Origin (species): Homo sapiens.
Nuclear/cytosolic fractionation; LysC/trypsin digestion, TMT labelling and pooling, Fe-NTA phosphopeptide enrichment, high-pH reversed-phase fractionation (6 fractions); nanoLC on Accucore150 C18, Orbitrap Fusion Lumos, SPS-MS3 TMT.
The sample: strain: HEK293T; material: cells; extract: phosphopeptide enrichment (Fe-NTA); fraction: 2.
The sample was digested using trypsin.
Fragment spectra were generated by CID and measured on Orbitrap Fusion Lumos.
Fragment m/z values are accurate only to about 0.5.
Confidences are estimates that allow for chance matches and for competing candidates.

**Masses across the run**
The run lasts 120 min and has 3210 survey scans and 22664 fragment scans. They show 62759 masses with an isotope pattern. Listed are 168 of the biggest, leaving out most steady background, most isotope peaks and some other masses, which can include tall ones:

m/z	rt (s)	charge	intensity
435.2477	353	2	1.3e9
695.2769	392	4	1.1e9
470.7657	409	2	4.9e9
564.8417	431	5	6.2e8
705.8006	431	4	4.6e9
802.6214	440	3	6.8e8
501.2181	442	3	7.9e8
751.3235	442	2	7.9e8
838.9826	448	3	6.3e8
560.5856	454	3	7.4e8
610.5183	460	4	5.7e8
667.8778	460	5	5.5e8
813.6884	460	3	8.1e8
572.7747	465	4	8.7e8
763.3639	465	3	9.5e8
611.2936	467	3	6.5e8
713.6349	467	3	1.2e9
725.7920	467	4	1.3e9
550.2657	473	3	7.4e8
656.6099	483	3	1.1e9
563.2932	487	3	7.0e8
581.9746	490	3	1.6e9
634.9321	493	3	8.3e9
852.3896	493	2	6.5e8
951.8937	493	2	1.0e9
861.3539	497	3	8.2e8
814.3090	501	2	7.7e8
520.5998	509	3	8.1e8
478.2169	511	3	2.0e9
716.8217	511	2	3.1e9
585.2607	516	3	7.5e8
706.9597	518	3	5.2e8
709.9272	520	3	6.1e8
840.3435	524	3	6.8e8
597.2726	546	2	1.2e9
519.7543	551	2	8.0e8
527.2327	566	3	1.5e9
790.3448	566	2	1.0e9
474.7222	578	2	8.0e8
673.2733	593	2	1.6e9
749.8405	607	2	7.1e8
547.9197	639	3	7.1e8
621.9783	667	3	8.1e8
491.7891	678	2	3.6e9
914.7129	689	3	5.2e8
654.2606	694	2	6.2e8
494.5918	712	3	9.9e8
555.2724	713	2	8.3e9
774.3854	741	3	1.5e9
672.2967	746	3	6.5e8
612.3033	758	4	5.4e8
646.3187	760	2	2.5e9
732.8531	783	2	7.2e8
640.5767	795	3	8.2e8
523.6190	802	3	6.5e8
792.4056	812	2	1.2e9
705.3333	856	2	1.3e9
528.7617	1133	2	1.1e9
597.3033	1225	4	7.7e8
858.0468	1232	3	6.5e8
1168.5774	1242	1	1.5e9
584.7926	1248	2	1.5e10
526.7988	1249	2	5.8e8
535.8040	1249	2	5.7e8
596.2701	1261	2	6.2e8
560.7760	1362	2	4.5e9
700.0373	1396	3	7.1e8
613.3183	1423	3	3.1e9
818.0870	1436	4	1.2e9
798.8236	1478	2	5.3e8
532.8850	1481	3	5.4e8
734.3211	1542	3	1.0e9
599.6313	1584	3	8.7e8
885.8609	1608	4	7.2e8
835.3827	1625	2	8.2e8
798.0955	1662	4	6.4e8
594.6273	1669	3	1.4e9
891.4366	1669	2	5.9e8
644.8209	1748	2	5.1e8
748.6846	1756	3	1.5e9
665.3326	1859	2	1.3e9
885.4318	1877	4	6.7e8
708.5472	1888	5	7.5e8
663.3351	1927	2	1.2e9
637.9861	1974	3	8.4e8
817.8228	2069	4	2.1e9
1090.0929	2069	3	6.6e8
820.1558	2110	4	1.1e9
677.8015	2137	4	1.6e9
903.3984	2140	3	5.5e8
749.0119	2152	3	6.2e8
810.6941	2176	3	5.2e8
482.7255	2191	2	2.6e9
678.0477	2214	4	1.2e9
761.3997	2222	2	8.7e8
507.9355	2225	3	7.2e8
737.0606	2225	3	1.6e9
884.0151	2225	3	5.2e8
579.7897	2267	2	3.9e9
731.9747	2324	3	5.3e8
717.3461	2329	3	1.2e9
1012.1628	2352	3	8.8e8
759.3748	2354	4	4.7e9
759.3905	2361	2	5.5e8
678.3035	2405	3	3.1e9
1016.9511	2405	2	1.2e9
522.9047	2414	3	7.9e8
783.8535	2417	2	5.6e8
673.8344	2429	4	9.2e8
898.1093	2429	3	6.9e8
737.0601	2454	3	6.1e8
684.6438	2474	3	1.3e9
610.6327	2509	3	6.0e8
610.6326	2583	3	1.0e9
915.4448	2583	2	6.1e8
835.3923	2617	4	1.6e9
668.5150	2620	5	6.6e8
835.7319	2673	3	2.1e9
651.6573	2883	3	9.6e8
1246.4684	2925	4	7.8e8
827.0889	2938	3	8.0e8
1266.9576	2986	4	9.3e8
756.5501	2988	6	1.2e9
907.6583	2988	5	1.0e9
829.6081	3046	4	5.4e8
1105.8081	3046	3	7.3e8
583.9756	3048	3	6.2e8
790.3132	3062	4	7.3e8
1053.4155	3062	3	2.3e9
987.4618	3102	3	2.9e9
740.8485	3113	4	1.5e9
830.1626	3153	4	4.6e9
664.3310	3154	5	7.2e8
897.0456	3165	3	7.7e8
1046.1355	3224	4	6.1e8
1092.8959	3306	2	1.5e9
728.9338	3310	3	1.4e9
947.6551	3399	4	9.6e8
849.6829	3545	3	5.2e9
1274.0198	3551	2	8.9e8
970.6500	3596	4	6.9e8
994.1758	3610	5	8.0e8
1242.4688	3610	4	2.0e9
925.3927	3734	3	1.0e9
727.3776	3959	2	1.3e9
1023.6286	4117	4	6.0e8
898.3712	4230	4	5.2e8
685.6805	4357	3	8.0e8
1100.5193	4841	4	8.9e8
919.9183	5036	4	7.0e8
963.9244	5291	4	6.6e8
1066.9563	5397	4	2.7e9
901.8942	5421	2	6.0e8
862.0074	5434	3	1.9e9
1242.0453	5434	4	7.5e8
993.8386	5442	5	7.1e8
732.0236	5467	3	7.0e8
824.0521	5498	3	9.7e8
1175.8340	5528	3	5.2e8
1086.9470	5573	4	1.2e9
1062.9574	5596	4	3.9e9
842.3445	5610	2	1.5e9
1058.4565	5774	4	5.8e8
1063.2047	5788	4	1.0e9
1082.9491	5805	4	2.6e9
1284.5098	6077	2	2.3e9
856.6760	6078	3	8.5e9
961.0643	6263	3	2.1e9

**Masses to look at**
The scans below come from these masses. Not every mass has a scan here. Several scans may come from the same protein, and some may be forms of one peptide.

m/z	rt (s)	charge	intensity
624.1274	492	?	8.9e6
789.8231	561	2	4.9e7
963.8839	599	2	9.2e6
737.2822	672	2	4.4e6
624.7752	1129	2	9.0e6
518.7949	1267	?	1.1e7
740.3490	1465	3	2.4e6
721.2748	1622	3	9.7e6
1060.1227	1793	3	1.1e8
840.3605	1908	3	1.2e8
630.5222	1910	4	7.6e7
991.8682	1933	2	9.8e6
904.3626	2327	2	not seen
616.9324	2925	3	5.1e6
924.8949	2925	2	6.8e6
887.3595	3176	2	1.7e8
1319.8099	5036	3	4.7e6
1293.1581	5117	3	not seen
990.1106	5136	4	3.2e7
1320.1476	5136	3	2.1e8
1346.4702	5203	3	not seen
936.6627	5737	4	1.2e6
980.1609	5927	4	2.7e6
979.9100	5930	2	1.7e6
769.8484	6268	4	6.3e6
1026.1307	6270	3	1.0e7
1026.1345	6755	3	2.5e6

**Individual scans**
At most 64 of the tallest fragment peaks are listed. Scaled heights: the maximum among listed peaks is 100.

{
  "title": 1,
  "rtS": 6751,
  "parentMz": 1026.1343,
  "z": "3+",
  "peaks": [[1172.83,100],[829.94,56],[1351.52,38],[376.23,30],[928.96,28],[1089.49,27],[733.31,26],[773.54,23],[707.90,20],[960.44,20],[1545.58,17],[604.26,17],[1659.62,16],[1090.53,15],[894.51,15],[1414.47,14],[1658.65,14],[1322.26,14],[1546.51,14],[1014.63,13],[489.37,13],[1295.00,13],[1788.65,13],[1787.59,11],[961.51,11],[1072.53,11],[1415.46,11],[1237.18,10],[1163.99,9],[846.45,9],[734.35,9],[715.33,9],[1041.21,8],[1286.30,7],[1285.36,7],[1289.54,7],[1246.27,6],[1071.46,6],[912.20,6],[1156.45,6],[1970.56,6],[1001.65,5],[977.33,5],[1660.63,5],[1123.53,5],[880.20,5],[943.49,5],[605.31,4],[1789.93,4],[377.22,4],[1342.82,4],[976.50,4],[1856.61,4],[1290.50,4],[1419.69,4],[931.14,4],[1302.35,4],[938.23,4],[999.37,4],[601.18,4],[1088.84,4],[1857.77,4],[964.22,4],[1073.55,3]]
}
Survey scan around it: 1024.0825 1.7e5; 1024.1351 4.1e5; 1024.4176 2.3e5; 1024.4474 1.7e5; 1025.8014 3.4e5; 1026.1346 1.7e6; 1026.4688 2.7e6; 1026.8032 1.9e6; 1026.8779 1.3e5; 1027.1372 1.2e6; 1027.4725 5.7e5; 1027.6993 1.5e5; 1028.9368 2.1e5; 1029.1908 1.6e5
Assigned peaks: 376.23 y1+ +K(tmt); 489.37 y2+ +L; 604.26 y3+ +D; 733.31 y4+ +E; 846.45 y5+ +L; 960.44 y6+ +N; 1089.49 y7+ +E; 912.20 b6+; 1041.21 b7+ +E; 1156.45 b8+ +D; 1285.36 b9+ +E; 1414.47 b10+ +E; 707.90 b10++; 1545.58 b11+ +M; 773.54 b11++; 1658.65 b12+ +I; 829.94 b12++; 1787.59 b13+ +E; 894.51 b13++; 1172.83 b18++; 1237.18 b19++ +E; 1295.00 b20++ +D; 1351.52 b21++ +L; 715.33 y4-H2O+; 1071.46 y7-H2O+; 1072.53 y7-NH3+; 1856.61 b14-H2O+; 928.96 b14-H2O++; 1123.53 b18-H3PO4++; 1302.35 b21-H3PO4++; 377.22 y1+ isotope; 605.31 y3+ isotope; 734.35 y4+ isotope; 961.51 y6+ isotope; 1073.55 y7-NH3+ isotope; 1090.53 y7+ isotope; 1415.46 b10+ isotope; 1546.51 b11+ isotope; 1659.62 b12+ isotope; 1788.65 b13+ isotope; 1857.77 b14-H2O+ isotope
What it could be:
  (tmt)-AT(ph)EDGEEDEEMIESIENLEDLK(tmt) (prob. 99%)
Source protein: DNA replication licensing factor MCM2 (MCM2, P49736)

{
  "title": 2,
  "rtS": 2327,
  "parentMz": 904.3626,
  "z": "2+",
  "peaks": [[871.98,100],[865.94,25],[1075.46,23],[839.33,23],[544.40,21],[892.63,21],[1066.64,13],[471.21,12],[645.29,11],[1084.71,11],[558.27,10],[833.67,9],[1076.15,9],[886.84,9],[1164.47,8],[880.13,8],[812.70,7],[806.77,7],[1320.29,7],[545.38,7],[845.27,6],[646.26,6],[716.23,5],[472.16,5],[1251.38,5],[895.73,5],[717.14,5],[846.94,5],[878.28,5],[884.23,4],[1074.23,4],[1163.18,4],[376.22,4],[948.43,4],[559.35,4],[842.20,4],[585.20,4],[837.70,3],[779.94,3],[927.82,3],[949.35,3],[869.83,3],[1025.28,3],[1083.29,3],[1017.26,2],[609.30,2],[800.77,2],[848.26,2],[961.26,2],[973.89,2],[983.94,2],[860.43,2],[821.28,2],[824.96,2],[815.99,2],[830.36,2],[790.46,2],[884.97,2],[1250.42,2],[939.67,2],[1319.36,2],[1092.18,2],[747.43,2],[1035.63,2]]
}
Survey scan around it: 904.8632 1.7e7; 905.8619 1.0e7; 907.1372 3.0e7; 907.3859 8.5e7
Assigned peaks: 471.21 y4+; 558.27 y5+ +S; 645.29 y6+ +S; 716.23 y7+ +A; 948.43 y9+ +TM; 860.43 b7+; 961.26 b8+ +T; 1163.18 b10+ +MA; 1250.42 b11+ +S; 830.36 y8-NH3+; 1164.47 y11-H3PO4+; 842.20 b7-H2O+; 1074.23 b9-H2O+; 1319.36 b12-H2O+; 559.35 y5+ isotope; 646.26 y6+ isotope
What it could be:
  (ac)-AESSES(ph)FTMASSPAQR (prob. 60%)
  (ac)-AESS(ph)ESFTMASSPAQR (prob. 20%)
  (ac)-AES(ph)SESFTMASSPAQR (prob. 20%)
Source protein: DNA replication licensing factor MCM2 (MCM2, P49736)

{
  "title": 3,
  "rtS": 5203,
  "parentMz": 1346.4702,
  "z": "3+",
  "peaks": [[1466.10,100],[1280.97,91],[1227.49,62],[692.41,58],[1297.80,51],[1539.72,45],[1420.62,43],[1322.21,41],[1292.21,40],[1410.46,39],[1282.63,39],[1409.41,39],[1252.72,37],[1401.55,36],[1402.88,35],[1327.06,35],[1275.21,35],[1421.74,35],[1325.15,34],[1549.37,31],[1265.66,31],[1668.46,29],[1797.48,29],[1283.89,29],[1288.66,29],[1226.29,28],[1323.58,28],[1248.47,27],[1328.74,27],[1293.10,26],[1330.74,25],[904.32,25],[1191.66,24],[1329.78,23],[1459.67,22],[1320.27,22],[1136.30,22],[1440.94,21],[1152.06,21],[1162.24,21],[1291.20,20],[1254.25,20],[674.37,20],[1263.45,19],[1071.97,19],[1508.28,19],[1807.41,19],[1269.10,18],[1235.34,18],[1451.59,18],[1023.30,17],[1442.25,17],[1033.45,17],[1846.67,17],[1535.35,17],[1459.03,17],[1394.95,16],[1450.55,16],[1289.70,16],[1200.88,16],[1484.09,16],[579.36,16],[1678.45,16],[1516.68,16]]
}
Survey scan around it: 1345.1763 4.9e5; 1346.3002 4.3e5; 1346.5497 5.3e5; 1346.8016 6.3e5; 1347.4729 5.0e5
Assigned peaks: 1023.30 y8+; 1410.46 y11+ +EEE; 1539.72 y12+ +E; 1668.46 y13+ +E; 1797.48 y14+ +E; 579.36 b3+ +(tmt)-VYS; 692.41 b4+ +L; 904.32 b6+ +PD; 1508.28 b22++; 1263.45 y10-H2O+; 674.37 b4-H2O+; 1191.66 b9-H3PO4+; 1071.97 b16-H3PO4++; 1136.30 b17-H3PO4++; 1200.88 b18-H3PO4++; 1265.66 b19-H3PO4++; 1394.95 b21-H3PO4++; 1459.03 b22-H3PO4++
What it could be:
  (tmt)-VYSLPDGT(ph)FS(ph)S(ph)DEDEEEEEEEEEEEEEEET (prob. 80%)
  other (prob. 20%)
Source protein: Eukaryotic translation initiation factor 3 subunit D (EIF3D, O15371), if the peptide is right

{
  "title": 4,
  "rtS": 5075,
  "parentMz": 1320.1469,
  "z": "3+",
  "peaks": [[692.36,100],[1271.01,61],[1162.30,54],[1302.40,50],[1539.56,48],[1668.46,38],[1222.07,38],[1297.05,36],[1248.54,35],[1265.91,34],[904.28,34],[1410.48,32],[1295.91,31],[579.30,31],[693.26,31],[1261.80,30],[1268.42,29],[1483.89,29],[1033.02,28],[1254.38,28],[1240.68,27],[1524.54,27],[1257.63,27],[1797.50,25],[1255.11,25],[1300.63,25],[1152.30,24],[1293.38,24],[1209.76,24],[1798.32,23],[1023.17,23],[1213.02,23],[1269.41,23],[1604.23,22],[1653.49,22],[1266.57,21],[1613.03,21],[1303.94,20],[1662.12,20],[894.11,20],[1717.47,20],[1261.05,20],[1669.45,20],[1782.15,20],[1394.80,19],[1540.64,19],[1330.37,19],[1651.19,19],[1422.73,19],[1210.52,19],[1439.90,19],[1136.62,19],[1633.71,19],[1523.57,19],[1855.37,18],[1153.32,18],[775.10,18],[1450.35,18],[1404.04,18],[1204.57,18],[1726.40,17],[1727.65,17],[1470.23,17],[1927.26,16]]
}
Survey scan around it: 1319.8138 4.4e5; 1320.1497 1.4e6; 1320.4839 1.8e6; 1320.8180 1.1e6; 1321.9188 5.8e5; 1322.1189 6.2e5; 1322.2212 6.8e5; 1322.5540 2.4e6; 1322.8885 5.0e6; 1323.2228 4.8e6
Assigned peaks: 894.11 y7+; 1023.17 y8+ +E; 1152.30 y9+ +E; 1410.48 y11+ +EE; 1539.56 y12+ +E; 1668.46 y13+ +E; 1797.50 y14+ +E; 579.30 b3+ +(tmt)-VYS; 692.36 b4+ +L; 904.28 b6+ +PD; 1726.40 b26++; 1855.37 b28++ +EE; 1136.62 b17-H2O++; 1483.89 b23-H3PO4++; 1523.57 b23-H2O++; 1613.03 b25-H3PO4++; 1209.76 b9+ or b18++; 693.26 b4+ isotope; 1153.32 y9+ isotope; 1540.64 y12+ isotope; 1669.45 y13+ isotope; 1798.32 y14+ isotope
What it could be:
  (tmt)-VYSLPDGTFS(ph)S(ph)DEDEEEEEEEEEEEEEEET as its M+1 isotope (prob. 30%)
  (tmt)-VYSLPDGT(ph)FS(ph)SDEDEEEEEEEEEEEEEEET as its M+1 isotope (prob. 30%)
  (tmt)-VYSLPDGT(ph)FSS(ph)DEDEEEEEEEEEEEEEEET as its M+1 isotope (prob. 30%)
  other (prob. 10%)
Source protein: Eukaryotic translation initiation factor 3 subunit D (EIF3D, O15371)

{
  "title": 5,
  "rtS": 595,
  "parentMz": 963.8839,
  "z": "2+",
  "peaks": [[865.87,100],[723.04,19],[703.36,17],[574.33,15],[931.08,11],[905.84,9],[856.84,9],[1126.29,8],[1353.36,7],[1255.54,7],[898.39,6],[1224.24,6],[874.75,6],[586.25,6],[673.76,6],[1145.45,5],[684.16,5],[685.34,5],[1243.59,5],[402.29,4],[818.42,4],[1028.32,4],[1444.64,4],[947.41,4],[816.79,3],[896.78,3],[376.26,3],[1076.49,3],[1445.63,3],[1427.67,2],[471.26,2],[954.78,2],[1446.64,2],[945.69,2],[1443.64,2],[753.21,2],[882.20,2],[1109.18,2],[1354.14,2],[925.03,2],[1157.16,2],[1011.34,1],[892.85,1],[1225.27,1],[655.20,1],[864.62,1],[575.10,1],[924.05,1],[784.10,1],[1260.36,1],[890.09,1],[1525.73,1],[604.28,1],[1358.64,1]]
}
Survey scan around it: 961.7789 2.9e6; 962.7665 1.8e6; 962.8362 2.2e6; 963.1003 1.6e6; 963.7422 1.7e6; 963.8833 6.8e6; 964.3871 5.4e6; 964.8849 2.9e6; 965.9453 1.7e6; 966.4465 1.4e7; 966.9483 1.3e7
Assigned peaks: 376.26 y1+ +K(tmt); 574.33 y3+ +PT; 703.36 y4+ +E; 818.42 y5+ +D; 947.41 y6+ +E; 1076.49 y7+ +E; 1243.59 y8+ +S(ph); 402.29 b2+ +(tmt)-GD; 684.16 b4+ +S(ph)D; 1224.24 b8+; 1353.36 b9+ +E; 1145.45 y8-H3PO4+; 1427.67 y10-H3PO4+; 471.26 b3-H3PO4+; 586.25 b4-H3PO4+; 753.21 b5-H3PO4+; 882.20 b6-H3PO4+; 1011.34 b7-H3PO4+; 1126.29 b8-H3PO4+; 1255.54 b9-H3PO4+; 954.78 precursor-H2O++; 1225.27 b8+ isotope
What it could be:
  (tmt)-GDS(ph)DS(ph)EEDEPTK(tmt) (prob. 99%)
Source protein: Proline-rich protein PRCC (PRCC, Q92733)

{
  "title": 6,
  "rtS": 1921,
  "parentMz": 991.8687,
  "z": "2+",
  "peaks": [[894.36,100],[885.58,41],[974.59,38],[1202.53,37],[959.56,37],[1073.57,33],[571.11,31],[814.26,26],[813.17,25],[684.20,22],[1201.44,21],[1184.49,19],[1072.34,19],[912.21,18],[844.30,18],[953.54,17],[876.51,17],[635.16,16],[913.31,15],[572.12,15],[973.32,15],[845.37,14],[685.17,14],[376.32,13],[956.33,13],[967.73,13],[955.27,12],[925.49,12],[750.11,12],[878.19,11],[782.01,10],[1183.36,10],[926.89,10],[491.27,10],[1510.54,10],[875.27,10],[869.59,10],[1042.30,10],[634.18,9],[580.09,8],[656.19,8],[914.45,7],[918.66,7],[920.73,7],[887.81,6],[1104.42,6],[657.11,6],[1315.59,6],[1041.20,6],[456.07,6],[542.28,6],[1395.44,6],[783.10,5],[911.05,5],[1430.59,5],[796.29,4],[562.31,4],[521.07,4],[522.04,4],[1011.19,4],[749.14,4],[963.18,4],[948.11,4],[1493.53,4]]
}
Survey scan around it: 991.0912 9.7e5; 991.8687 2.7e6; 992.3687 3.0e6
Assigned peaks: 376.32 y1+ +K(tmt); 491.27 y2+ +D; 562.31 y3+ +A; 844.30 y5+ +S(ph)D; 973.32 y6+ +E; 1072.34 y7+ +V; 1201.44 y8+ +E; 887.81 y13++; 782.01 b6+; 875.27 y6-H3PO4+; 955.27 y6-H2O+; 956.33 y6-NH3+; 974.59 y7-H3PO4+; 1183.36 y8-H2O+; 1184.49 y8-NH3+; 456.07 b4-H3PO4+; 571.11 b5-H3PO4+; 684.20 b6-H3PO4+; 813.17 b7-H3PO4+; 912.21 b8-H3PO4+; 1041.20 b9-H3PO4+; 572.12 b5-H3PO4+ isotope; 783.10 b6+ isotope
What it could be:
  (ac)-S(ph)DNDDIEVES(ph)DADK(tmt) (prob. 99%)
Source protein: Isoform 2 of Protein max (MAX, P61244-2)

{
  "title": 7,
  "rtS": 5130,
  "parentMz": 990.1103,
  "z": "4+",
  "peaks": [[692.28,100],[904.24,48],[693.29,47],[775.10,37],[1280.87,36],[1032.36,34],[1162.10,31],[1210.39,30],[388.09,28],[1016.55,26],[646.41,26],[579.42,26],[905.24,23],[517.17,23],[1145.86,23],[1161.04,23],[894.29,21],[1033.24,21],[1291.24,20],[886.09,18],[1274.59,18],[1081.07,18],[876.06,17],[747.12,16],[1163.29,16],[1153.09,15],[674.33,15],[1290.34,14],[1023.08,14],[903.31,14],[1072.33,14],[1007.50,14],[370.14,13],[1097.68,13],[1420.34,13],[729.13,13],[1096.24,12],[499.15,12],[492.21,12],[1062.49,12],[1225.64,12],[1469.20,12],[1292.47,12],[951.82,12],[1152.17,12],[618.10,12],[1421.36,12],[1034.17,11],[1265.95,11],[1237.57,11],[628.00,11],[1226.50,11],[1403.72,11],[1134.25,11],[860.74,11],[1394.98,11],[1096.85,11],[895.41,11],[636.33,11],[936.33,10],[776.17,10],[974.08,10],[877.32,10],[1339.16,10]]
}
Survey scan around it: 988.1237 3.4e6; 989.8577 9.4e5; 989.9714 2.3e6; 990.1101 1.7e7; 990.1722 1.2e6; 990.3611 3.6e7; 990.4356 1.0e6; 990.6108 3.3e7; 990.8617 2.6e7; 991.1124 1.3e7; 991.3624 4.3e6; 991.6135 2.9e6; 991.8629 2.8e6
Assigned peaks: 636.33 y5+; 894.29 y7+ +EE; 1152.17 y9+ +EE; 492.21 b2+ +(tmt)-VY; 579.42 b3+ +S; 692.28 b4+ +L; 904.24 b6+ +PD; 1062.49 b8+ +GT; 1016.55 b15++; 1081.07 b16++ +E; 1145.86 b17++ +E; 1274.59 b19++ +EE; 1339.16 b20++ +E; 1403.72 b21++ +E; 618.10 y5-H2O+; 747.12 y6-H2O+; 1134.25 y9-H2O+; 674.33 b4-H2O+; 1007.50 b15-H2O++; 1032.36 b16-H3PO4++; 1161.04 b18-H3PO4++; 1225.64 b19-H3PO4++; 693.29 b4+ isotope; 895.41 y7+ isotope; 905.24 b6+ isotope
What it could be:
  (tmt)-VYSLPDGTFS(ph)S(ph)DEDEEEEEEEEEEEEEEET (prob. 65%)
  (tmt)-VYSLPDGT(ph)FS(ph)SDEDEEEEEEEEEEEEEEET (prob. 10%)
  (tmt)-VYSLPDGT(ph)FSS(ph)DEDEEEEEEEEEEEEEEET (prob. 10%)
Source protein: Eukaryotic translation initiation factor 3 subunit D (EIF3D, O15371)

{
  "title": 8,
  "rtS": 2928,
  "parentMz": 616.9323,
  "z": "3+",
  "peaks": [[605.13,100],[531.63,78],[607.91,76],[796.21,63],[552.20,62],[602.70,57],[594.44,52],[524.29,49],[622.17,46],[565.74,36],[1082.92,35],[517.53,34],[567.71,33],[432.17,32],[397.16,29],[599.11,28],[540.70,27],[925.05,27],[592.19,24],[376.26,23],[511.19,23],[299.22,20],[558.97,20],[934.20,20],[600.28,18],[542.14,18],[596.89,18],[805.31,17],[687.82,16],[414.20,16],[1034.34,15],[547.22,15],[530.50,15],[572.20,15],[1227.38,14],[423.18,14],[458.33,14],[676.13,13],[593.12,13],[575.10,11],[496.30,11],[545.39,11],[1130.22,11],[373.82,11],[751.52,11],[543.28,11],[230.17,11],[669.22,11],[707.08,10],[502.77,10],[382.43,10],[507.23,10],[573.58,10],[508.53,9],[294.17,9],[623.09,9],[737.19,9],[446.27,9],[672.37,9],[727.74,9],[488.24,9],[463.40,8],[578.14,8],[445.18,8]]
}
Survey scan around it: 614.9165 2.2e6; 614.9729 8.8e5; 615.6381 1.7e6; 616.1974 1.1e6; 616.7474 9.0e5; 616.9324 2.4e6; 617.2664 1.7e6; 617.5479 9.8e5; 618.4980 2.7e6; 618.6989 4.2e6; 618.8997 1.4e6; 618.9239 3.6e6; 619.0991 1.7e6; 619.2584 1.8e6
Assigned peaks: 432.17 y3+ +EHF; 547.22 y4+ +D; 676.13 y5+ +E; 805.31 y6+ +E; 934.20 y7+ +E; 517.53 y8++ +V; 1130.22 y9+ +P; 565.74 y9++; 1227.38 y10+ +P; 397.16 b1+ +(tmt)-S(ph); 622.17 b3+ +PQ; 458.33 b6++ +PPV; 414.20 y3-H2O+; 524.29 b3-H3PO4+; 602.70 b9-H3PO4++; 594.44 a3+; 605.13 b3-NH3+ or y10-H2O++; 623.09 b3+ isotope
What it could be:
  (tmt)-S(ph)PQPPVEEEDEHF (prob. 99%)
Source protein: Heterogeneous nuclear ribonucleoprotein U (HNRNPU, Q00839)

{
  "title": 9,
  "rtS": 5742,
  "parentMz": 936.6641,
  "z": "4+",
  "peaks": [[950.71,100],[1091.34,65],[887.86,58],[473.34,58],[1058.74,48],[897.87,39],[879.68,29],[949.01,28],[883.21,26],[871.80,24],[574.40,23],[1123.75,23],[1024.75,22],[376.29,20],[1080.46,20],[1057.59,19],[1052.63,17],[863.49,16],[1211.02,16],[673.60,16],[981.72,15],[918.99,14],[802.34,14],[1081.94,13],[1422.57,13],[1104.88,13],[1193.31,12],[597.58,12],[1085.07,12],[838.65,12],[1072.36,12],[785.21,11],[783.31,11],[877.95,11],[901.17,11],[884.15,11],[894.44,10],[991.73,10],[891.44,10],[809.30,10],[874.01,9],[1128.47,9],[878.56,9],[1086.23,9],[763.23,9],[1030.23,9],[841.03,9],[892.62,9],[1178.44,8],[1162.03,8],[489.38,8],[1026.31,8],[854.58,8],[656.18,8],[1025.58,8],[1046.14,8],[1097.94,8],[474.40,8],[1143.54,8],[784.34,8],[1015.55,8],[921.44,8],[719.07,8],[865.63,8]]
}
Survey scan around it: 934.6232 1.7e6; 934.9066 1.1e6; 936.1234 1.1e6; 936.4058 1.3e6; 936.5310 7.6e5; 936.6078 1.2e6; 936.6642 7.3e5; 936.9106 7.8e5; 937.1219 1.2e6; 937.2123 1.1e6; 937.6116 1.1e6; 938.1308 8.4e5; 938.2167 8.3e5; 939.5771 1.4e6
Assigned peaks: 376.29 y1+ +K(tmt); 473.34 y2+ +P; 574.40 y3+ +T; 673.60 y4+ +V; 802.34 y5+ +E; 878.56 b6+; 1080.46 b8+ +AM; 719.07 b11++ +LQD; 897.87 b14++ +EDI; 1015.55 b16-H3PO4++; 921.44 a7+; 474.40 y2+ isotope
What it could be:
  (tmt)-ETSETTAMLQDEDIS(ph)S(ph)DGDEDAIVEVTPK(tmt) (prob. 85%)
  other (prob. 15%)
Source protein: Solute carrier family 41 member 2 (SLC41A2, Q96JW4)

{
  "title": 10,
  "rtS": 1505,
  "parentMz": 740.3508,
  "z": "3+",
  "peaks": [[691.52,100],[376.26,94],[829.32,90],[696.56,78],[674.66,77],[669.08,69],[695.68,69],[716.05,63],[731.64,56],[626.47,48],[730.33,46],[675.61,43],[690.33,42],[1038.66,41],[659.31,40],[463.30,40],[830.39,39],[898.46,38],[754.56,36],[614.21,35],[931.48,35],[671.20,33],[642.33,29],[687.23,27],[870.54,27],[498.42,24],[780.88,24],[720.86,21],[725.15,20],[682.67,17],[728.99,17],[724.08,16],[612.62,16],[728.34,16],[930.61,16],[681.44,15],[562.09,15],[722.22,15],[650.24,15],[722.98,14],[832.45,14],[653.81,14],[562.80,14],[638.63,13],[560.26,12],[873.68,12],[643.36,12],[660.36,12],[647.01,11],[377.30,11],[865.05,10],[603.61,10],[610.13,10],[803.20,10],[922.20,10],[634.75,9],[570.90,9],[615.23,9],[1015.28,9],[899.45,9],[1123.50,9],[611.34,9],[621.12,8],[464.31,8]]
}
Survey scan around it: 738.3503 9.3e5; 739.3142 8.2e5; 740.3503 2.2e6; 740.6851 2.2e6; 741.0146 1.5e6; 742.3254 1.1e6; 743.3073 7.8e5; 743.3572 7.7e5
Assigned peaks: 376.26 y1+ +K(tmt); 562.09 y2+ +W; 659.31 y3+ +P; 695.68 b10++; 780.88 b12++ +LG; 642.33 y3-NH3+; 898.46 y6-H3PO4+; 647.01 b10-H3PO4++; 731.64 b12-H3PO4++; 829.32 y5+ or b13++; 922.20 b14++ or y14++; 377.30 y1+ isotope; 643.36 y3-NH3+ isotope; 660.36 y3+ isotope; 899.45 y6-H3PO4+ isotope
What it could be:
  (tmt)-M(ox)AQTNPT(ph)PGS(ph)LGPWK(tmt) (prob. 70%)
  (tmt)-M(ox)AQT(ph)NPT(ph)PGSLGPWK(tmt) (prob. 15%)
  other (prob. 15%)
Source protein: Beta-crystallin A3 (CRYBA1, P05813)

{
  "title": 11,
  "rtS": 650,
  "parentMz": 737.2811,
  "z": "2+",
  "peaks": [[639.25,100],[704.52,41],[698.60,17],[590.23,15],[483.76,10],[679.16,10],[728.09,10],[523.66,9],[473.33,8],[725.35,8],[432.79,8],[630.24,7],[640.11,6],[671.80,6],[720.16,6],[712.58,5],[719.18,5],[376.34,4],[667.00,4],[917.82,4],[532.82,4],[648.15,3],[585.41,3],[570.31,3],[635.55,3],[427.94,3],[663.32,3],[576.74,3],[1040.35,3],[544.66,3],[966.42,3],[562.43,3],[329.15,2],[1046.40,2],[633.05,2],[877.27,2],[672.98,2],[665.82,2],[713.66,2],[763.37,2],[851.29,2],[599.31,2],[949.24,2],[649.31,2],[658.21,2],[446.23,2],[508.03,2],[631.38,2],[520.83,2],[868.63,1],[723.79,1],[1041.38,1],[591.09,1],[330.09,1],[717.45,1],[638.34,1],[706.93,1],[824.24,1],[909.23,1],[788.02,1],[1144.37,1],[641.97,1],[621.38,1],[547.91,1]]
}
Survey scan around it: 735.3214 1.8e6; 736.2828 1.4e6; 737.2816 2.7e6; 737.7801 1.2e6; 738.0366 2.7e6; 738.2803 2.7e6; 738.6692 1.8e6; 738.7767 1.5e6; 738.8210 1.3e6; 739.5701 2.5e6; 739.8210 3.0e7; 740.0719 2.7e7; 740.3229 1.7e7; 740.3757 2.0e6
Assigned peaks: 329.15 y3+ +PGR; 663.32 y5+ +S(ph)S(ph); 630.24 b4+; 523.66 y9-H3PO4++; 1144.37 b8-H3PO4+; 728.09 precursor-H2O++; 631.38 b4+ isotope
What it could be:
  (tmt)-TDALT(ph)S(ph)S(ph)PGR (prob. 55%)
  (tmt)-T(ph)DALTS(ph)S(ph)PGR (prob. 5%)
  other (prob. 40%)
Source protein: DNA replication licensing factor MCM2 (MCM2, P49736), if the peptide is right

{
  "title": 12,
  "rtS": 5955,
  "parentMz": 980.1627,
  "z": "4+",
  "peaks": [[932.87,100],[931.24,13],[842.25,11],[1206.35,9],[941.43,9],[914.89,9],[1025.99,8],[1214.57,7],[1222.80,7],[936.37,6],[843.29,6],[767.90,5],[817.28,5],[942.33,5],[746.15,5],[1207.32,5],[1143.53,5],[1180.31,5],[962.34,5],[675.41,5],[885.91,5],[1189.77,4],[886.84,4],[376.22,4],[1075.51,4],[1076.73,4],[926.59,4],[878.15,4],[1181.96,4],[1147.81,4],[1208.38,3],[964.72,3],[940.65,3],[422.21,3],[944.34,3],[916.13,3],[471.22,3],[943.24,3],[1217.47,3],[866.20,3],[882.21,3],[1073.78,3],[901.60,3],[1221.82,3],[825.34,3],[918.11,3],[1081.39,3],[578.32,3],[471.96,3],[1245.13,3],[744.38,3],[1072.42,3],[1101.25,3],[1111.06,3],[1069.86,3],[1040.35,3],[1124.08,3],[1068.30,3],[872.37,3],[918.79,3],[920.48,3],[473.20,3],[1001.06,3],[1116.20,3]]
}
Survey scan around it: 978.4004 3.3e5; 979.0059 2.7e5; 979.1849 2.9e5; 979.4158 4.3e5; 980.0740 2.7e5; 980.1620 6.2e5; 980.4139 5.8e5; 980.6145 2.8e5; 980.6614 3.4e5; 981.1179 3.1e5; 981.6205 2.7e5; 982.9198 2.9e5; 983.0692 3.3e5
Assigned peaks: 376.22 y1+ +K(tmt); 578.32 y3+ +SD; 675.41 y4+ +P; 842.25 y5+ +S(ph); 941.43 y6+ +V; 744.38 y5-H3PO4+; 825.34 y5-NH3+; 1206.35 y20-H3PO4++; 843.29 y5+ isotope; 942.33 y6+ isotope
What it could be:
  (tmt)-TLEDEEEM(ox)WFNTDEDDMEDGEAVVS(ph)PSDK(tmt) as its M+1 isotope (prob. 65%)
  (tmt)-TLEDEEEMWFNTDEDDM(ox)EDGEAVVS(ph)PSDK(tmt) as its M+1 isotope (prob. 15%)
  other (prob. 20%)
Source protein: Serine/threonine-protein phosphatase 4 regulatory subunit 3A (PPP4R3A, Q6IN85)

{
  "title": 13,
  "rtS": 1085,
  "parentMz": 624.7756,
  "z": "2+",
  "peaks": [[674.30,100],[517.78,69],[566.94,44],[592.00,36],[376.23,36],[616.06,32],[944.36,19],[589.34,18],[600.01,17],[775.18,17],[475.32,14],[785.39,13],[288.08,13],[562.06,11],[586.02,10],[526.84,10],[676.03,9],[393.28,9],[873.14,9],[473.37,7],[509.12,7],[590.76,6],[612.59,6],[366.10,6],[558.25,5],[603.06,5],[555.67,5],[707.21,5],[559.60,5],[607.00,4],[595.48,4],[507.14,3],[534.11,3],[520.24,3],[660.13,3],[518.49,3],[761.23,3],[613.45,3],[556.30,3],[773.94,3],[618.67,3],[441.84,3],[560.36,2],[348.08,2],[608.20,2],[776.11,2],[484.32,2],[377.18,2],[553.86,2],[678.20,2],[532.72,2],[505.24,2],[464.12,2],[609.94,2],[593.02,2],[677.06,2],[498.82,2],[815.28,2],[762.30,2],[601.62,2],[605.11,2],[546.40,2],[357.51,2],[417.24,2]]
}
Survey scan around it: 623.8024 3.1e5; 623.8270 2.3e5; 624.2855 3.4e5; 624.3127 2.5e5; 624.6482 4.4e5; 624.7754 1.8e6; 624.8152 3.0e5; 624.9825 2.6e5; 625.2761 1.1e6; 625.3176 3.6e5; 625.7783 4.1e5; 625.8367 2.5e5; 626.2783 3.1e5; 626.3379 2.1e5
Assigned peaks: 376.23 y1+ +K(tmt); 475.32 y2+ +V; 589.34 y3+ +N; 785.39 y5+ +PV; 393.28 y5++; 520.24 y7++ +SS(ph); 660.13 b5+; 873.14 b7+ +NV; 366.10 b3-H3PO4+; 562.06 b5-H3PO4+; 775.18 b7-H3PO4+; 616.06 precursor-H2O++; 377.18 y1+ isotope; 776.11 b7-H3PO4+ isotope
What it could be:
  (ac)-S(ph)SS(ph)PVNVK(tmt) (prob. 55%)
  (ac)-SS(ph)S(ph)PVNVK(tmt) (prob. 25%)
  (ac)-S(ph)S(ph)SPVNVK(tmt) (prob. 15%)
Source protein: Heterogeneous nuclear ribonucleoprotein U (HNRNPU, Q00839)

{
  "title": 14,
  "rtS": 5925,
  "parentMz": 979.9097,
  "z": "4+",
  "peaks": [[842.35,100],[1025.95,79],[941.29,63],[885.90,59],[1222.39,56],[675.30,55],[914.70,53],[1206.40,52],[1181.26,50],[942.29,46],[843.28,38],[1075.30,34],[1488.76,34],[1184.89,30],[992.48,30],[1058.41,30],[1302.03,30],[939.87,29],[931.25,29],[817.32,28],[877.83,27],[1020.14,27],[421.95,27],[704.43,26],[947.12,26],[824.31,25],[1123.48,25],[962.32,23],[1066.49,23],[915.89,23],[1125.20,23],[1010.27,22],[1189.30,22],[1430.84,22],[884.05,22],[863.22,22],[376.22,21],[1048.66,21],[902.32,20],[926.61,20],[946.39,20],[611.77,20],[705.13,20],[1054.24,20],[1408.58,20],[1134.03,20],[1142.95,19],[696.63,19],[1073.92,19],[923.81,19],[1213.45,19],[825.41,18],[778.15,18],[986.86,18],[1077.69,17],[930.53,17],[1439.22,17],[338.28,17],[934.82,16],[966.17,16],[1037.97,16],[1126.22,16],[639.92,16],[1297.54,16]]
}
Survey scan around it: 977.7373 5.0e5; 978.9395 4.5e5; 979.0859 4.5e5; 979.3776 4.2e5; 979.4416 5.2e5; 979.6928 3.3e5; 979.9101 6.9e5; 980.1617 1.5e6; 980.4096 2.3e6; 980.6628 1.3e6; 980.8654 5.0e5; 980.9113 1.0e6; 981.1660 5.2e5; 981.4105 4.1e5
Assigned peaks: 376.22 y1+ +K(tmt); 675.30 y4+ +PSD; 338.28 y4++; 842.35 y5+ +S(ph); 941.29 y6+ +V; 1297.54 y10+; 1073.92 y17++; 1181.26 y19++ +NT; 817.32 b5+; 946.39 b6+ +E; 1075.30 b7+ +E; 1222.39 b8+ +M(ox); 1408.58 b9+ +W; 1439.22 b22++; 1488.76 b23++ +V; 824.31 y5-H2O+; 1206.40 y20-H3PO4++; 843.28 y5+ isotope; 942.29 y6+ isotope
What it could be:
  (tmt)-TLEDEEEM(ox)WFNTDEDDMEDGEAVVS(ph)PSDK(tmt) (prob. 90%)
  (tmt)-TLEDEEEMWFNTDEDDM(ox)EDGEAVVS(ph)PSDK(tmt) (prob. 10%)
Source protein: Serine/threonine-protein phosphatase 4 regulatory subunit 3A (PPP4R3A, Q6IN85)

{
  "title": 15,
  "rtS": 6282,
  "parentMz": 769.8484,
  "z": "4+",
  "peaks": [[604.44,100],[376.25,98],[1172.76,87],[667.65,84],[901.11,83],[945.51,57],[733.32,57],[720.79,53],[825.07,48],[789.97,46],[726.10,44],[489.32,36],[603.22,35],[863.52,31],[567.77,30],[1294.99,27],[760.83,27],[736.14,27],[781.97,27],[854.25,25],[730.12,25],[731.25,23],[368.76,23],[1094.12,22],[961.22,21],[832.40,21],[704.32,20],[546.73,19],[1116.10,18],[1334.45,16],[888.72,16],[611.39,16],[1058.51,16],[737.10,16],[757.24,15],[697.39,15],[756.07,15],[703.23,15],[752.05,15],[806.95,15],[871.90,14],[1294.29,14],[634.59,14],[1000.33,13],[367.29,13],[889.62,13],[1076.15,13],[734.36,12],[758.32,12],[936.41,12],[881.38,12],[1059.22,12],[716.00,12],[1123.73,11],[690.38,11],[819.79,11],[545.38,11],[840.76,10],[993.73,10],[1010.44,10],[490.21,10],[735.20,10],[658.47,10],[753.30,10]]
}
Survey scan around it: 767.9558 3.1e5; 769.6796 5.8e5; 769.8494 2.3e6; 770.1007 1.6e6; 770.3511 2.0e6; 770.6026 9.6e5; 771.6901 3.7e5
The same neutral mass as scan 1, at another charge, but 8 min earlier. A modification may sit on another residue here, which would move the fragments between the two sites. Recurring here: that scan's b18++, b20++, y1+, y2+ and y3+.
Assigned peaks: 376.25 y1+ +K(tmt); 489.32 y2+ +L; 604.44 y3+ +D; 367.29 y4++ +E; 545.38 y7++ +ENL; 871.90 y12++; 936.41 y13++ +E; 703.23 b5+; 832.40 b6+ +E; 961.22 b7+ +E; 1334.45 b10+ +DEE; 789.97 b12++ +MI; 854.25 b13++ +E; 1116.10 b17++; 1172.76 b18++ +L; 1294.99 b20++ +ED; 945.51 b15-H3PO4++; 733.32 y4+ or b11++; 1058.51 y15++ or b8-H2O+; 490.21 y2+ isotope
What it could be:
  (tmt)-ATEDGEEDEEMIES(ph)IENLEDLK(tmt) (prob. 99%)
Source protein: DNA replication licensing factor MCM2 (MCM2, P49736)

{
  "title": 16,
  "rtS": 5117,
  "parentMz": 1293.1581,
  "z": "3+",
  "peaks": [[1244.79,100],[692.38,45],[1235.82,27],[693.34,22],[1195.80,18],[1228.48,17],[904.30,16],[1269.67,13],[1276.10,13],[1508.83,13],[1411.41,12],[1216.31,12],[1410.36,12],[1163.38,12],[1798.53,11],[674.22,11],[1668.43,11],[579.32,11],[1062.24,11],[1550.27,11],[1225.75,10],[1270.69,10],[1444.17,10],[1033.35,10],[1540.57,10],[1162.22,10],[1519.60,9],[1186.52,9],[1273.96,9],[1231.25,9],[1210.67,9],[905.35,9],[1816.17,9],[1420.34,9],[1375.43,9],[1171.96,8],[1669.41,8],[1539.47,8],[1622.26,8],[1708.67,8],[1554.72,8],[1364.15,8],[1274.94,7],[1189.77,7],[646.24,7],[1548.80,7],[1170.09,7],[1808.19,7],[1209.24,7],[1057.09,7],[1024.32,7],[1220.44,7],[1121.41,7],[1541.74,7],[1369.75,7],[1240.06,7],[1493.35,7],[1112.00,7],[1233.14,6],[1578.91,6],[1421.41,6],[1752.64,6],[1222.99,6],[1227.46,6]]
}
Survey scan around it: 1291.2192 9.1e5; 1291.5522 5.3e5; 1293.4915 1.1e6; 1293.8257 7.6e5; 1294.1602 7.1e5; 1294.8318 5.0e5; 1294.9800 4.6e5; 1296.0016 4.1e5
Assigned peaks: 1410.36 y11+; 1539.47 y12+ +E; 1668.43 y13+ +E; 579.32 b3+ +(tmt)-VYS; 692.38 b4+ +L; 904.30 b6+ +PD; 1062.24 b8+ +GT; 1170.09 b18++; 674.22 b4-H2O+; 693.34 b4+ isotope; 905.35 b6+ isotope; 1411.41 y11+ isotope; 1669.41 y13+ isotope
What it could be:
  (tmt)-VYSLPDGTFS(ph)SDEDEEEEEEEEEEEEEEET (prob. 45%)
  (tmt)-VYSLPDGTFSS(ph)DEDEEEEEEEEEEEEEEET (prob. 35%)
  (tmt)-VYSLPDGT(ph)FSSDEDEEEEEEEEEEEEEEET (prob. 10%)
Source protein: Eukaryotic translation initiation factor 3 subunit D (EIF3D, O15371)

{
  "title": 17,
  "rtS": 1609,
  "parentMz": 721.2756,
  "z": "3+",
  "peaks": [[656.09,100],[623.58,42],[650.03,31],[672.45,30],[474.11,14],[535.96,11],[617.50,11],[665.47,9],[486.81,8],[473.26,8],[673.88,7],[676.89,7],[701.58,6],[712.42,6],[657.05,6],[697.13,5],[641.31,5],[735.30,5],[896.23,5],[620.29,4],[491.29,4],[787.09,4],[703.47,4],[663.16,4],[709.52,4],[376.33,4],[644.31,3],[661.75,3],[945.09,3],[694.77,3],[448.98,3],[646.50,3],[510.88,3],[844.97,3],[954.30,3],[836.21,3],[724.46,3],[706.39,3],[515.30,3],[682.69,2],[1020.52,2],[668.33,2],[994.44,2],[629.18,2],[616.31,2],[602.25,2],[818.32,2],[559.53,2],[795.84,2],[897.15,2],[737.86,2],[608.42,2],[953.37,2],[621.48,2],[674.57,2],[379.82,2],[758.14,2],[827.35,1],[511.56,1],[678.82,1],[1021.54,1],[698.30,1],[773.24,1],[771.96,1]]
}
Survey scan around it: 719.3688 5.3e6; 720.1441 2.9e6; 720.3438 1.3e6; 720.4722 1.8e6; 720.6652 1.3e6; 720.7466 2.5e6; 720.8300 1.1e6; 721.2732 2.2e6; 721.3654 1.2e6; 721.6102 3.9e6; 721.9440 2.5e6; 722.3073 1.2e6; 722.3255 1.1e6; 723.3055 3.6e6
Assigned peaks: 376.33 y1+ +K(tmt); 491.29 y2+ +D; 620.29 y3+ +E; 735.30 y4+ +D; 535.96 y7++ +PGT(ph); 629.18 b3+ +(tmt)-FDH; 623.58 b8++; 473.26 y2-H2O+; 602.25 y3-H2O+; 818.32 y5-H3PO4+; 994.44 b6-H3PO4+; 665.47 b9-H3PO4++; 474.11 b2-H2O+ or y2-NH3+; 621.48 y3+ isotope
What it could be:
  (tmt)-FDHES(ph)S(ph)PGT(ph)DEDK(tmt) (prob. 90%)
Source protein: Peptidyl-prolyl cis-trans isomerase G (PPIG, Q13427)

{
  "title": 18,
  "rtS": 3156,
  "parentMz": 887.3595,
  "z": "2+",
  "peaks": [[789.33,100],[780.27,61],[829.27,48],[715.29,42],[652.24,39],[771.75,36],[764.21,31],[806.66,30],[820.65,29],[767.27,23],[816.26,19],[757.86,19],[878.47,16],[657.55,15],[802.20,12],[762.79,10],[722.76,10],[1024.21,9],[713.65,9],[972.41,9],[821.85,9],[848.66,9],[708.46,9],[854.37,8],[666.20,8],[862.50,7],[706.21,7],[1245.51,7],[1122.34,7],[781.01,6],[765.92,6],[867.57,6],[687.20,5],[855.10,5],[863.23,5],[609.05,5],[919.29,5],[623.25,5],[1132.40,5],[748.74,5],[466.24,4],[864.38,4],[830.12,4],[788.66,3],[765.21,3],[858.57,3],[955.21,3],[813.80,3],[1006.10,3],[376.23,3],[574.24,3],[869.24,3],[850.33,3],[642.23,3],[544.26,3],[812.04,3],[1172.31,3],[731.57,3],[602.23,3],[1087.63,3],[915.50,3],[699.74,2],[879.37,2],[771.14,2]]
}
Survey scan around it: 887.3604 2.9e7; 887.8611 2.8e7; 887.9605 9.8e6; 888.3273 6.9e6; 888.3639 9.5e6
Assigned peaks: 642.23 y5+; 1122.34 y9+; 466.24 b2+ +(tmt)-VH; 652.24 b4+ +GE; 850.33 b6+ +PT; 1132.40 b8+ +S(ph)D; 1245.51 b9+ +L; 764.21 b11++ +S(ph)D; 544.26 y5-H3PO4+; 1024.21 y9-H3PO4+; 919.29 b7-H3PO4+; 715.29 b11-H3PO4++; 771.75 b12-H3PO4++; 878.47 precursor-H2O++
What it could be:
  (tmt)-VHGEPTS(ph)DLS(ph)DID (prob. 80%)
  (tmt)-VHGEPT(ph)SDLS(ph)DID (prob. 15%)
Source protein: Bromodomain-containing protein 1 (BRD1, O95696)

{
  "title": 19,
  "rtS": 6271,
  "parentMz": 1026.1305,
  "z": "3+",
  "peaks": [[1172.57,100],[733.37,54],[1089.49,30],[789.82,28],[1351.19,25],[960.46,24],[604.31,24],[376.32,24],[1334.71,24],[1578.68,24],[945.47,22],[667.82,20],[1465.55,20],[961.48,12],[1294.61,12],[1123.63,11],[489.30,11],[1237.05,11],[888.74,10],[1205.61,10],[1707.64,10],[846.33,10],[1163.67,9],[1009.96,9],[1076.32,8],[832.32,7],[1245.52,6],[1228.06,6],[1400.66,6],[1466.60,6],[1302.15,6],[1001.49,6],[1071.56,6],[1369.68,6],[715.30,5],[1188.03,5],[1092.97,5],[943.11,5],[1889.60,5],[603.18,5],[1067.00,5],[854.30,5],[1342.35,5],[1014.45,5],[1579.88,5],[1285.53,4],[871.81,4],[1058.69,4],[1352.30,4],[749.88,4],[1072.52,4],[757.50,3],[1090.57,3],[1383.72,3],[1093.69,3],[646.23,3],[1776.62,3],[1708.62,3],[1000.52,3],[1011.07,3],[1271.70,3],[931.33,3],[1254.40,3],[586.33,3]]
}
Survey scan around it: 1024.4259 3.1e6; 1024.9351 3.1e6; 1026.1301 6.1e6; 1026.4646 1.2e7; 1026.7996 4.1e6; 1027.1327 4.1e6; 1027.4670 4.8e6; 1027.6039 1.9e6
Same neutral mass as scan 15, in a different charge state and at about the same time. The peaks in common include scan 15's b12++, b13++, b18++, b20++, y1+, y2+, y3+ and y12++.
Assigned peaks: 376.32 y1+ +K(tmt); 489.30 y2+ +L; 604.31 y3+ +D; 733.37 y4+ +E; 846.33 y5+ +L; 960.46 y6+ +N; 1089.49 y7+ +E; 1369.68 y9+ +S(ph)I; 749.88 y10++ +E; 871.81 y12++ +MI; 646.23 b4+; 832.32 b6+ +GE; 1076.32 b8+ +ED; 1205.61 b9+ +E; 1334.71 b10+ +E; 667.82 b10++; 1465.55 b11+ +M; 1578.68 b12+ +I; 789.82 b12++; 1707.64 b13+ +E; 854.30 b13++; 1172.57 b18++; 1237.05 b19++ +E; 1294.61 b20++ +D; 1351.19 b21++ +L; 586.33 y3-H2O+; 715.30 y4-H2O+; 1071.56 y7-H2O+; 1271.70 y9-H3PO4+; 1400.66 y10-H3PO4+; 757.50 y11-H3PO4++; 1776.62 b14-H3PO4+; 888.74 b14-H3PO4++; 945.47 b15-H3PO4++; 1009.96 b16-H3PO4++; 1067.00 b17-H3PO4++; 1163.67 b18-H2O++; 1228.06 b19-H2O++; 1245.52 b20-H3PO4++; 1285.53 b20-H2O++; 1302.15 b21-H3PO4++; 1090.57 y7+ isotope; 1466.60 b11+ isotope; 1579.88 b12+ isotope; 1708.62 b13+ isotope
What it could be:
  (tmt)-ATEDGEEDEEMIES(ph)IENLEDLK(tmt) (prob. 99%)
Source protein: DNA replication licensing factor MCM2 (MCM2, P49736)

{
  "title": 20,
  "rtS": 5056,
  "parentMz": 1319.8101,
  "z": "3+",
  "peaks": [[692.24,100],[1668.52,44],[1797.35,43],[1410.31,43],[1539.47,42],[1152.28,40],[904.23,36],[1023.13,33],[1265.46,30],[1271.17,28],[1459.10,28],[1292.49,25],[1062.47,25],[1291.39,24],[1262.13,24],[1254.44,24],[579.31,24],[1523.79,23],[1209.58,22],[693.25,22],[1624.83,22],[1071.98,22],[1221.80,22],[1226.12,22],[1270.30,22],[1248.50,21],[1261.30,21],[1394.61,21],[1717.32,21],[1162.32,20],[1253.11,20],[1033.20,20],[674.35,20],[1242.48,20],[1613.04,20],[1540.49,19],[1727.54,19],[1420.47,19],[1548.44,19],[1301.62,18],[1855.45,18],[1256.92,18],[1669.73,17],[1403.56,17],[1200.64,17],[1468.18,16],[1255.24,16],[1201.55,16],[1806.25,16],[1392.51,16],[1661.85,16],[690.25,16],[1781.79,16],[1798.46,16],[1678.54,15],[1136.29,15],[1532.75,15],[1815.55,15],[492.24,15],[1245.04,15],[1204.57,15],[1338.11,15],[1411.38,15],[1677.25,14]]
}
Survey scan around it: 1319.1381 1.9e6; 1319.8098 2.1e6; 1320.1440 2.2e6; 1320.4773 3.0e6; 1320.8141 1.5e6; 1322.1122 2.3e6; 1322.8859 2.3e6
Assigned peaks: 1023.13 y8+; 1152.28 y9+ +E; 1410.31 y11+ +EE; 1539.47 y12+ +E; 1668.52 y13+ +E; 1797.35 y14+ +E; 492.24 b2+ +(tmt)-VY; 579.31 b3+ +S; 692.24 b4+ +L; 904.23 b6+ +PD; 1062.47 b8+ +GT; 1209.58 b9+ +F; 1403.56 b21++; 1468.18 b22++ +E; 1532.75 b23++ +E; 1661.85 b25++ +EE; 1855.45 b28++ +EEE; 674.35 b4-H2O+; 1071.98 b16-H2O++; 1136.29 b17-H2O++; 1265.46 b19-H2O++; 1394.61 b21-H2O++; 1459.10 b22-H2O++; 1677.25 b26-H3PO4++; 1781.79 b27-H2O++; 1806.25 b28-H3PO4++; 693.25 b4+ isotope; 1411.38 y11+ isotope; 1540.49 y12+ isotope; 1798.46 y14+ isotope
What it could be:
  (tmt)-VYSLPDGTFS(ph)S(ph)DEDEEEEEEEEEEEEEEET (prob. 75%)
  (tmt)-VYSLPDGT(ph)FSS(ph)DEDEEEEEEEEEEEEEEET (prob. 5%)
  (tmt)-VYSLPDGT(ph)FS(ph)SDEDEEEEEEEEEEEEEEET (prob. 5%)
Source protein: Eukaryotic translation initiation factor 3 subunit D (EIF3D, O15371)

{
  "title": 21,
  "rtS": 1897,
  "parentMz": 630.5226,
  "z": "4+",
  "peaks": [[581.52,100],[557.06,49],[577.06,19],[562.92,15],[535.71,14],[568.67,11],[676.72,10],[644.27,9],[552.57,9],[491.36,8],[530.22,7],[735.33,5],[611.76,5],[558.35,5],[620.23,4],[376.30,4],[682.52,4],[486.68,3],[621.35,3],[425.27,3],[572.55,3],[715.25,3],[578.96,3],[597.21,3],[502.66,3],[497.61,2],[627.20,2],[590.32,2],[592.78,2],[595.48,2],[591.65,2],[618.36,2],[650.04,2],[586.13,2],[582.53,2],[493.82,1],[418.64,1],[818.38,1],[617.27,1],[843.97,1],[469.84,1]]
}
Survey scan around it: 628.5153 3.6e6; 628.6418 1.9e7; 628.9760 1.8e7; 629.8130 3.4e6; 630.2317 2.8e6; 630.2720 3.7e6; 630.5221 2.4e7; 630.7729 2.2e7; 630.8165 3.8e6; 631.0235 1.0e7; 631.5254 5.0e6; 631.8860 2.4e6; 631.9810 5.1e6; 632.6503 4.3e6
Compared with scan 17, this peptide measures about 357.26 Da heavier. Recurring here: scan 17's y1+, y2+, y3+, y4+ and y7++.
Assigned peaks: 376.30 y1+ +K(tmt); 491.36 y2+ +D; 620.23 y3+ +E; 735.33 y4+ +D; 535.71 y7++ +PGT(ph); 425.27 b3++ +(tmt)-K(tmt)FD; 558.35 b5++ +HE; 592.78 b6-H3PO4++; 676.72 b7-H3PO4++
What it could be:
  (tmt)-K(tmt)FDHES(ph)S(ph)PGT(ph)DEDK(tmt) (prob. 98%)
Source protein: Peptidyl-prolyl cis-trans isomerase G (PPIG, Q13427)

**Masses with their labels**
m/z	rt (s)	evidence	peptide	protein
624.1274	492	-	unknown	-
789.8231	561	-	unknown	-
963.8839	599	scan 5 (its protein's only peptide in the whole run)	(tmt)-GDS(ph)DS(ph)EEDEPTK(tmt)	PRCC (rests on one peptide)
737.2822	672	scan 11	(tmt)-TDALT(ph)S(ph)S(ph)PGR (uncertain)	MCM2, if the peptide is right
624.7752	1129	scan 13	(ac)-S(ph)SS(ph)PVNVK(tmt) (site uncertain)	HNRNPU
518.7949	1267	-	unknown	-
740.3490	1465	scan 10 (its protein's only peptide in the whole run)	(tmt)-M(ox)AQTNPT(ph)PGS(ph)LGPWK(tmt) (site uncertain)	CRYBA1 (rests on one peptide)
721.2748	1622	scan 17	(tmt)-FDHES(ph)S(ph)PGT(ph)DEDK(tmt)	PPIG
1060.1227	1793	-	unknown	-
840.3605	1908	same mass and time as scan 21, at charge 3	(tmt)-K(tmt)FDHES(ph)S(ph)PGT(ph)DEDK(tmt)	PPIG
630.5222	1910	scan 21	(tmt)-K(tmt)FDHES(ph)S(ph)PGT(ph)DEDK(tmt)	PPIG
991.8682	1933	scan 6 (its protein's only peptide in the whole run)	(ac)-S(ph)DNDDIEVES(ph)DADK(tmt)	MAX (rests on one peptide)
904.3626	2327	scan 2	(ac)-AESSES(ph)FTMASSPAQR (site uncertain)	MCM2
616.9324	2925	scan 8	(tmt)-S(ph)PQPPVEEEDEHF	HNRNPU
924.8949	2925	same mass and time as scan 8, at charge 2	(tmt)-S(ph)PQPPVEEEDEHF	HNRNPU
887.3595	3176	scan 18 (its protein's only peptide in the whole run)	(tmt)-VHGEPTS(ph)DLS(ph)DID (site uncertain)	BRD1 (rests on one peptide)
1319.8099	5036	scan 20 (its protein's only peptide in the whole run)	(tmt)-VYSLPDGTFS(ph)S(ph)DEDEEEEEEEEEEEEEEET (site uncertain)	EIF3D (rests on one peptide)
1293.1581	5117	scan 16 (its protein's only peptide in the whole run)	(tmt)-VYSLPDGTFS(ph)SDEDEEEEEEEEEEEEEEET (site uncertain)	EIF3D (rests on one peptide)
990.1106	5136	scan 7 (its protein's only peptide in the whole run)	(tmt)-VYSLPDGTFS(ph)S(ph)DEDEEEEEEEEEEEEEEET (site uncertain)	EIF3D (rests on one peptide)
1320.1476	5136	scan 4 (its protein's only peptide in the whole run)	(tmt)-VYSLPDGTFS(ph)S(ph)DEDEEEEEEEEEEEEEEET as its M+1 isotope (site uncertain)	EIF3D (rests on one peptide)
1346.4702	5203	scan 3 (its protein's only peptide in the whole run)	(tmt)-VYSLPDGT(ph)FS(ph)S(ph)DEDEEEEEEEEEEEEEEET (uncertain)	EIF3D, if the peptide is right (rests on one peptide)
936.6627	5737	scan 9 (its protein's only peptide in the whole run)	(tmt)-ETSETTAMLQDEDIS(ph)S(ph)DGDEDAIVEVTPK(tmt)	SLC41A2 (rests on one peptide)
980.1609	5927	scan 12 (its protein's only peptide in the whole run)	(tmt)-TLEDEEEM(ox)WFNTDEDDMEDGEAVVS(ph)PSDK(tmt) as its M+1 isotope (site uncertain)	PPP4R3A (rests on one peptide)
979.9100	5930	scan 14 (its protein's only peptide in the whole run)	(tmt)-TLEDEEEM(ox)WFNTDEDDMEDGEAVVS(ph)PSDK(tmt) (site uncertain)	PPP4R3A (rests on one peptide)
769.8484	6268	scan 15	(tmt)-ATEDGEEDEEMIES(ph)IENLEDLK(tmt)	MCM2
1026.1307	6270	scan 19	(tmt)-ATEDGEEDEEMIES(ph)IENLEDLK(tmt)	MCM2
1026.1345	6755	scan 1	(tmt)-AT(ph)EDGEEDEEMIESIENLEDLK(tmt)	MCM2

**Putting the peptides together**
- Scans 1, 2, 15 and 19: 2 peptides of DNA replication licensing factor MCM2 (MCM2, P49736). These scans cover residues 2-17 and 157-178 of its 904 residues. Scan 11 may belong here too.
- Scans 8 and 13: 2 peptides of Heterogeneous nuclear ribonucleoprotein U (HNRNPU, Q00839). These scans cover residues 2-9 and 271-283 of its 825 residues.
- Scans 17 and 21: 2 peptides of Peptidyl-prolyl cis-trans isomerase G (PPIG, Q13427). These scans cover residues 739-752 of its 754 residues.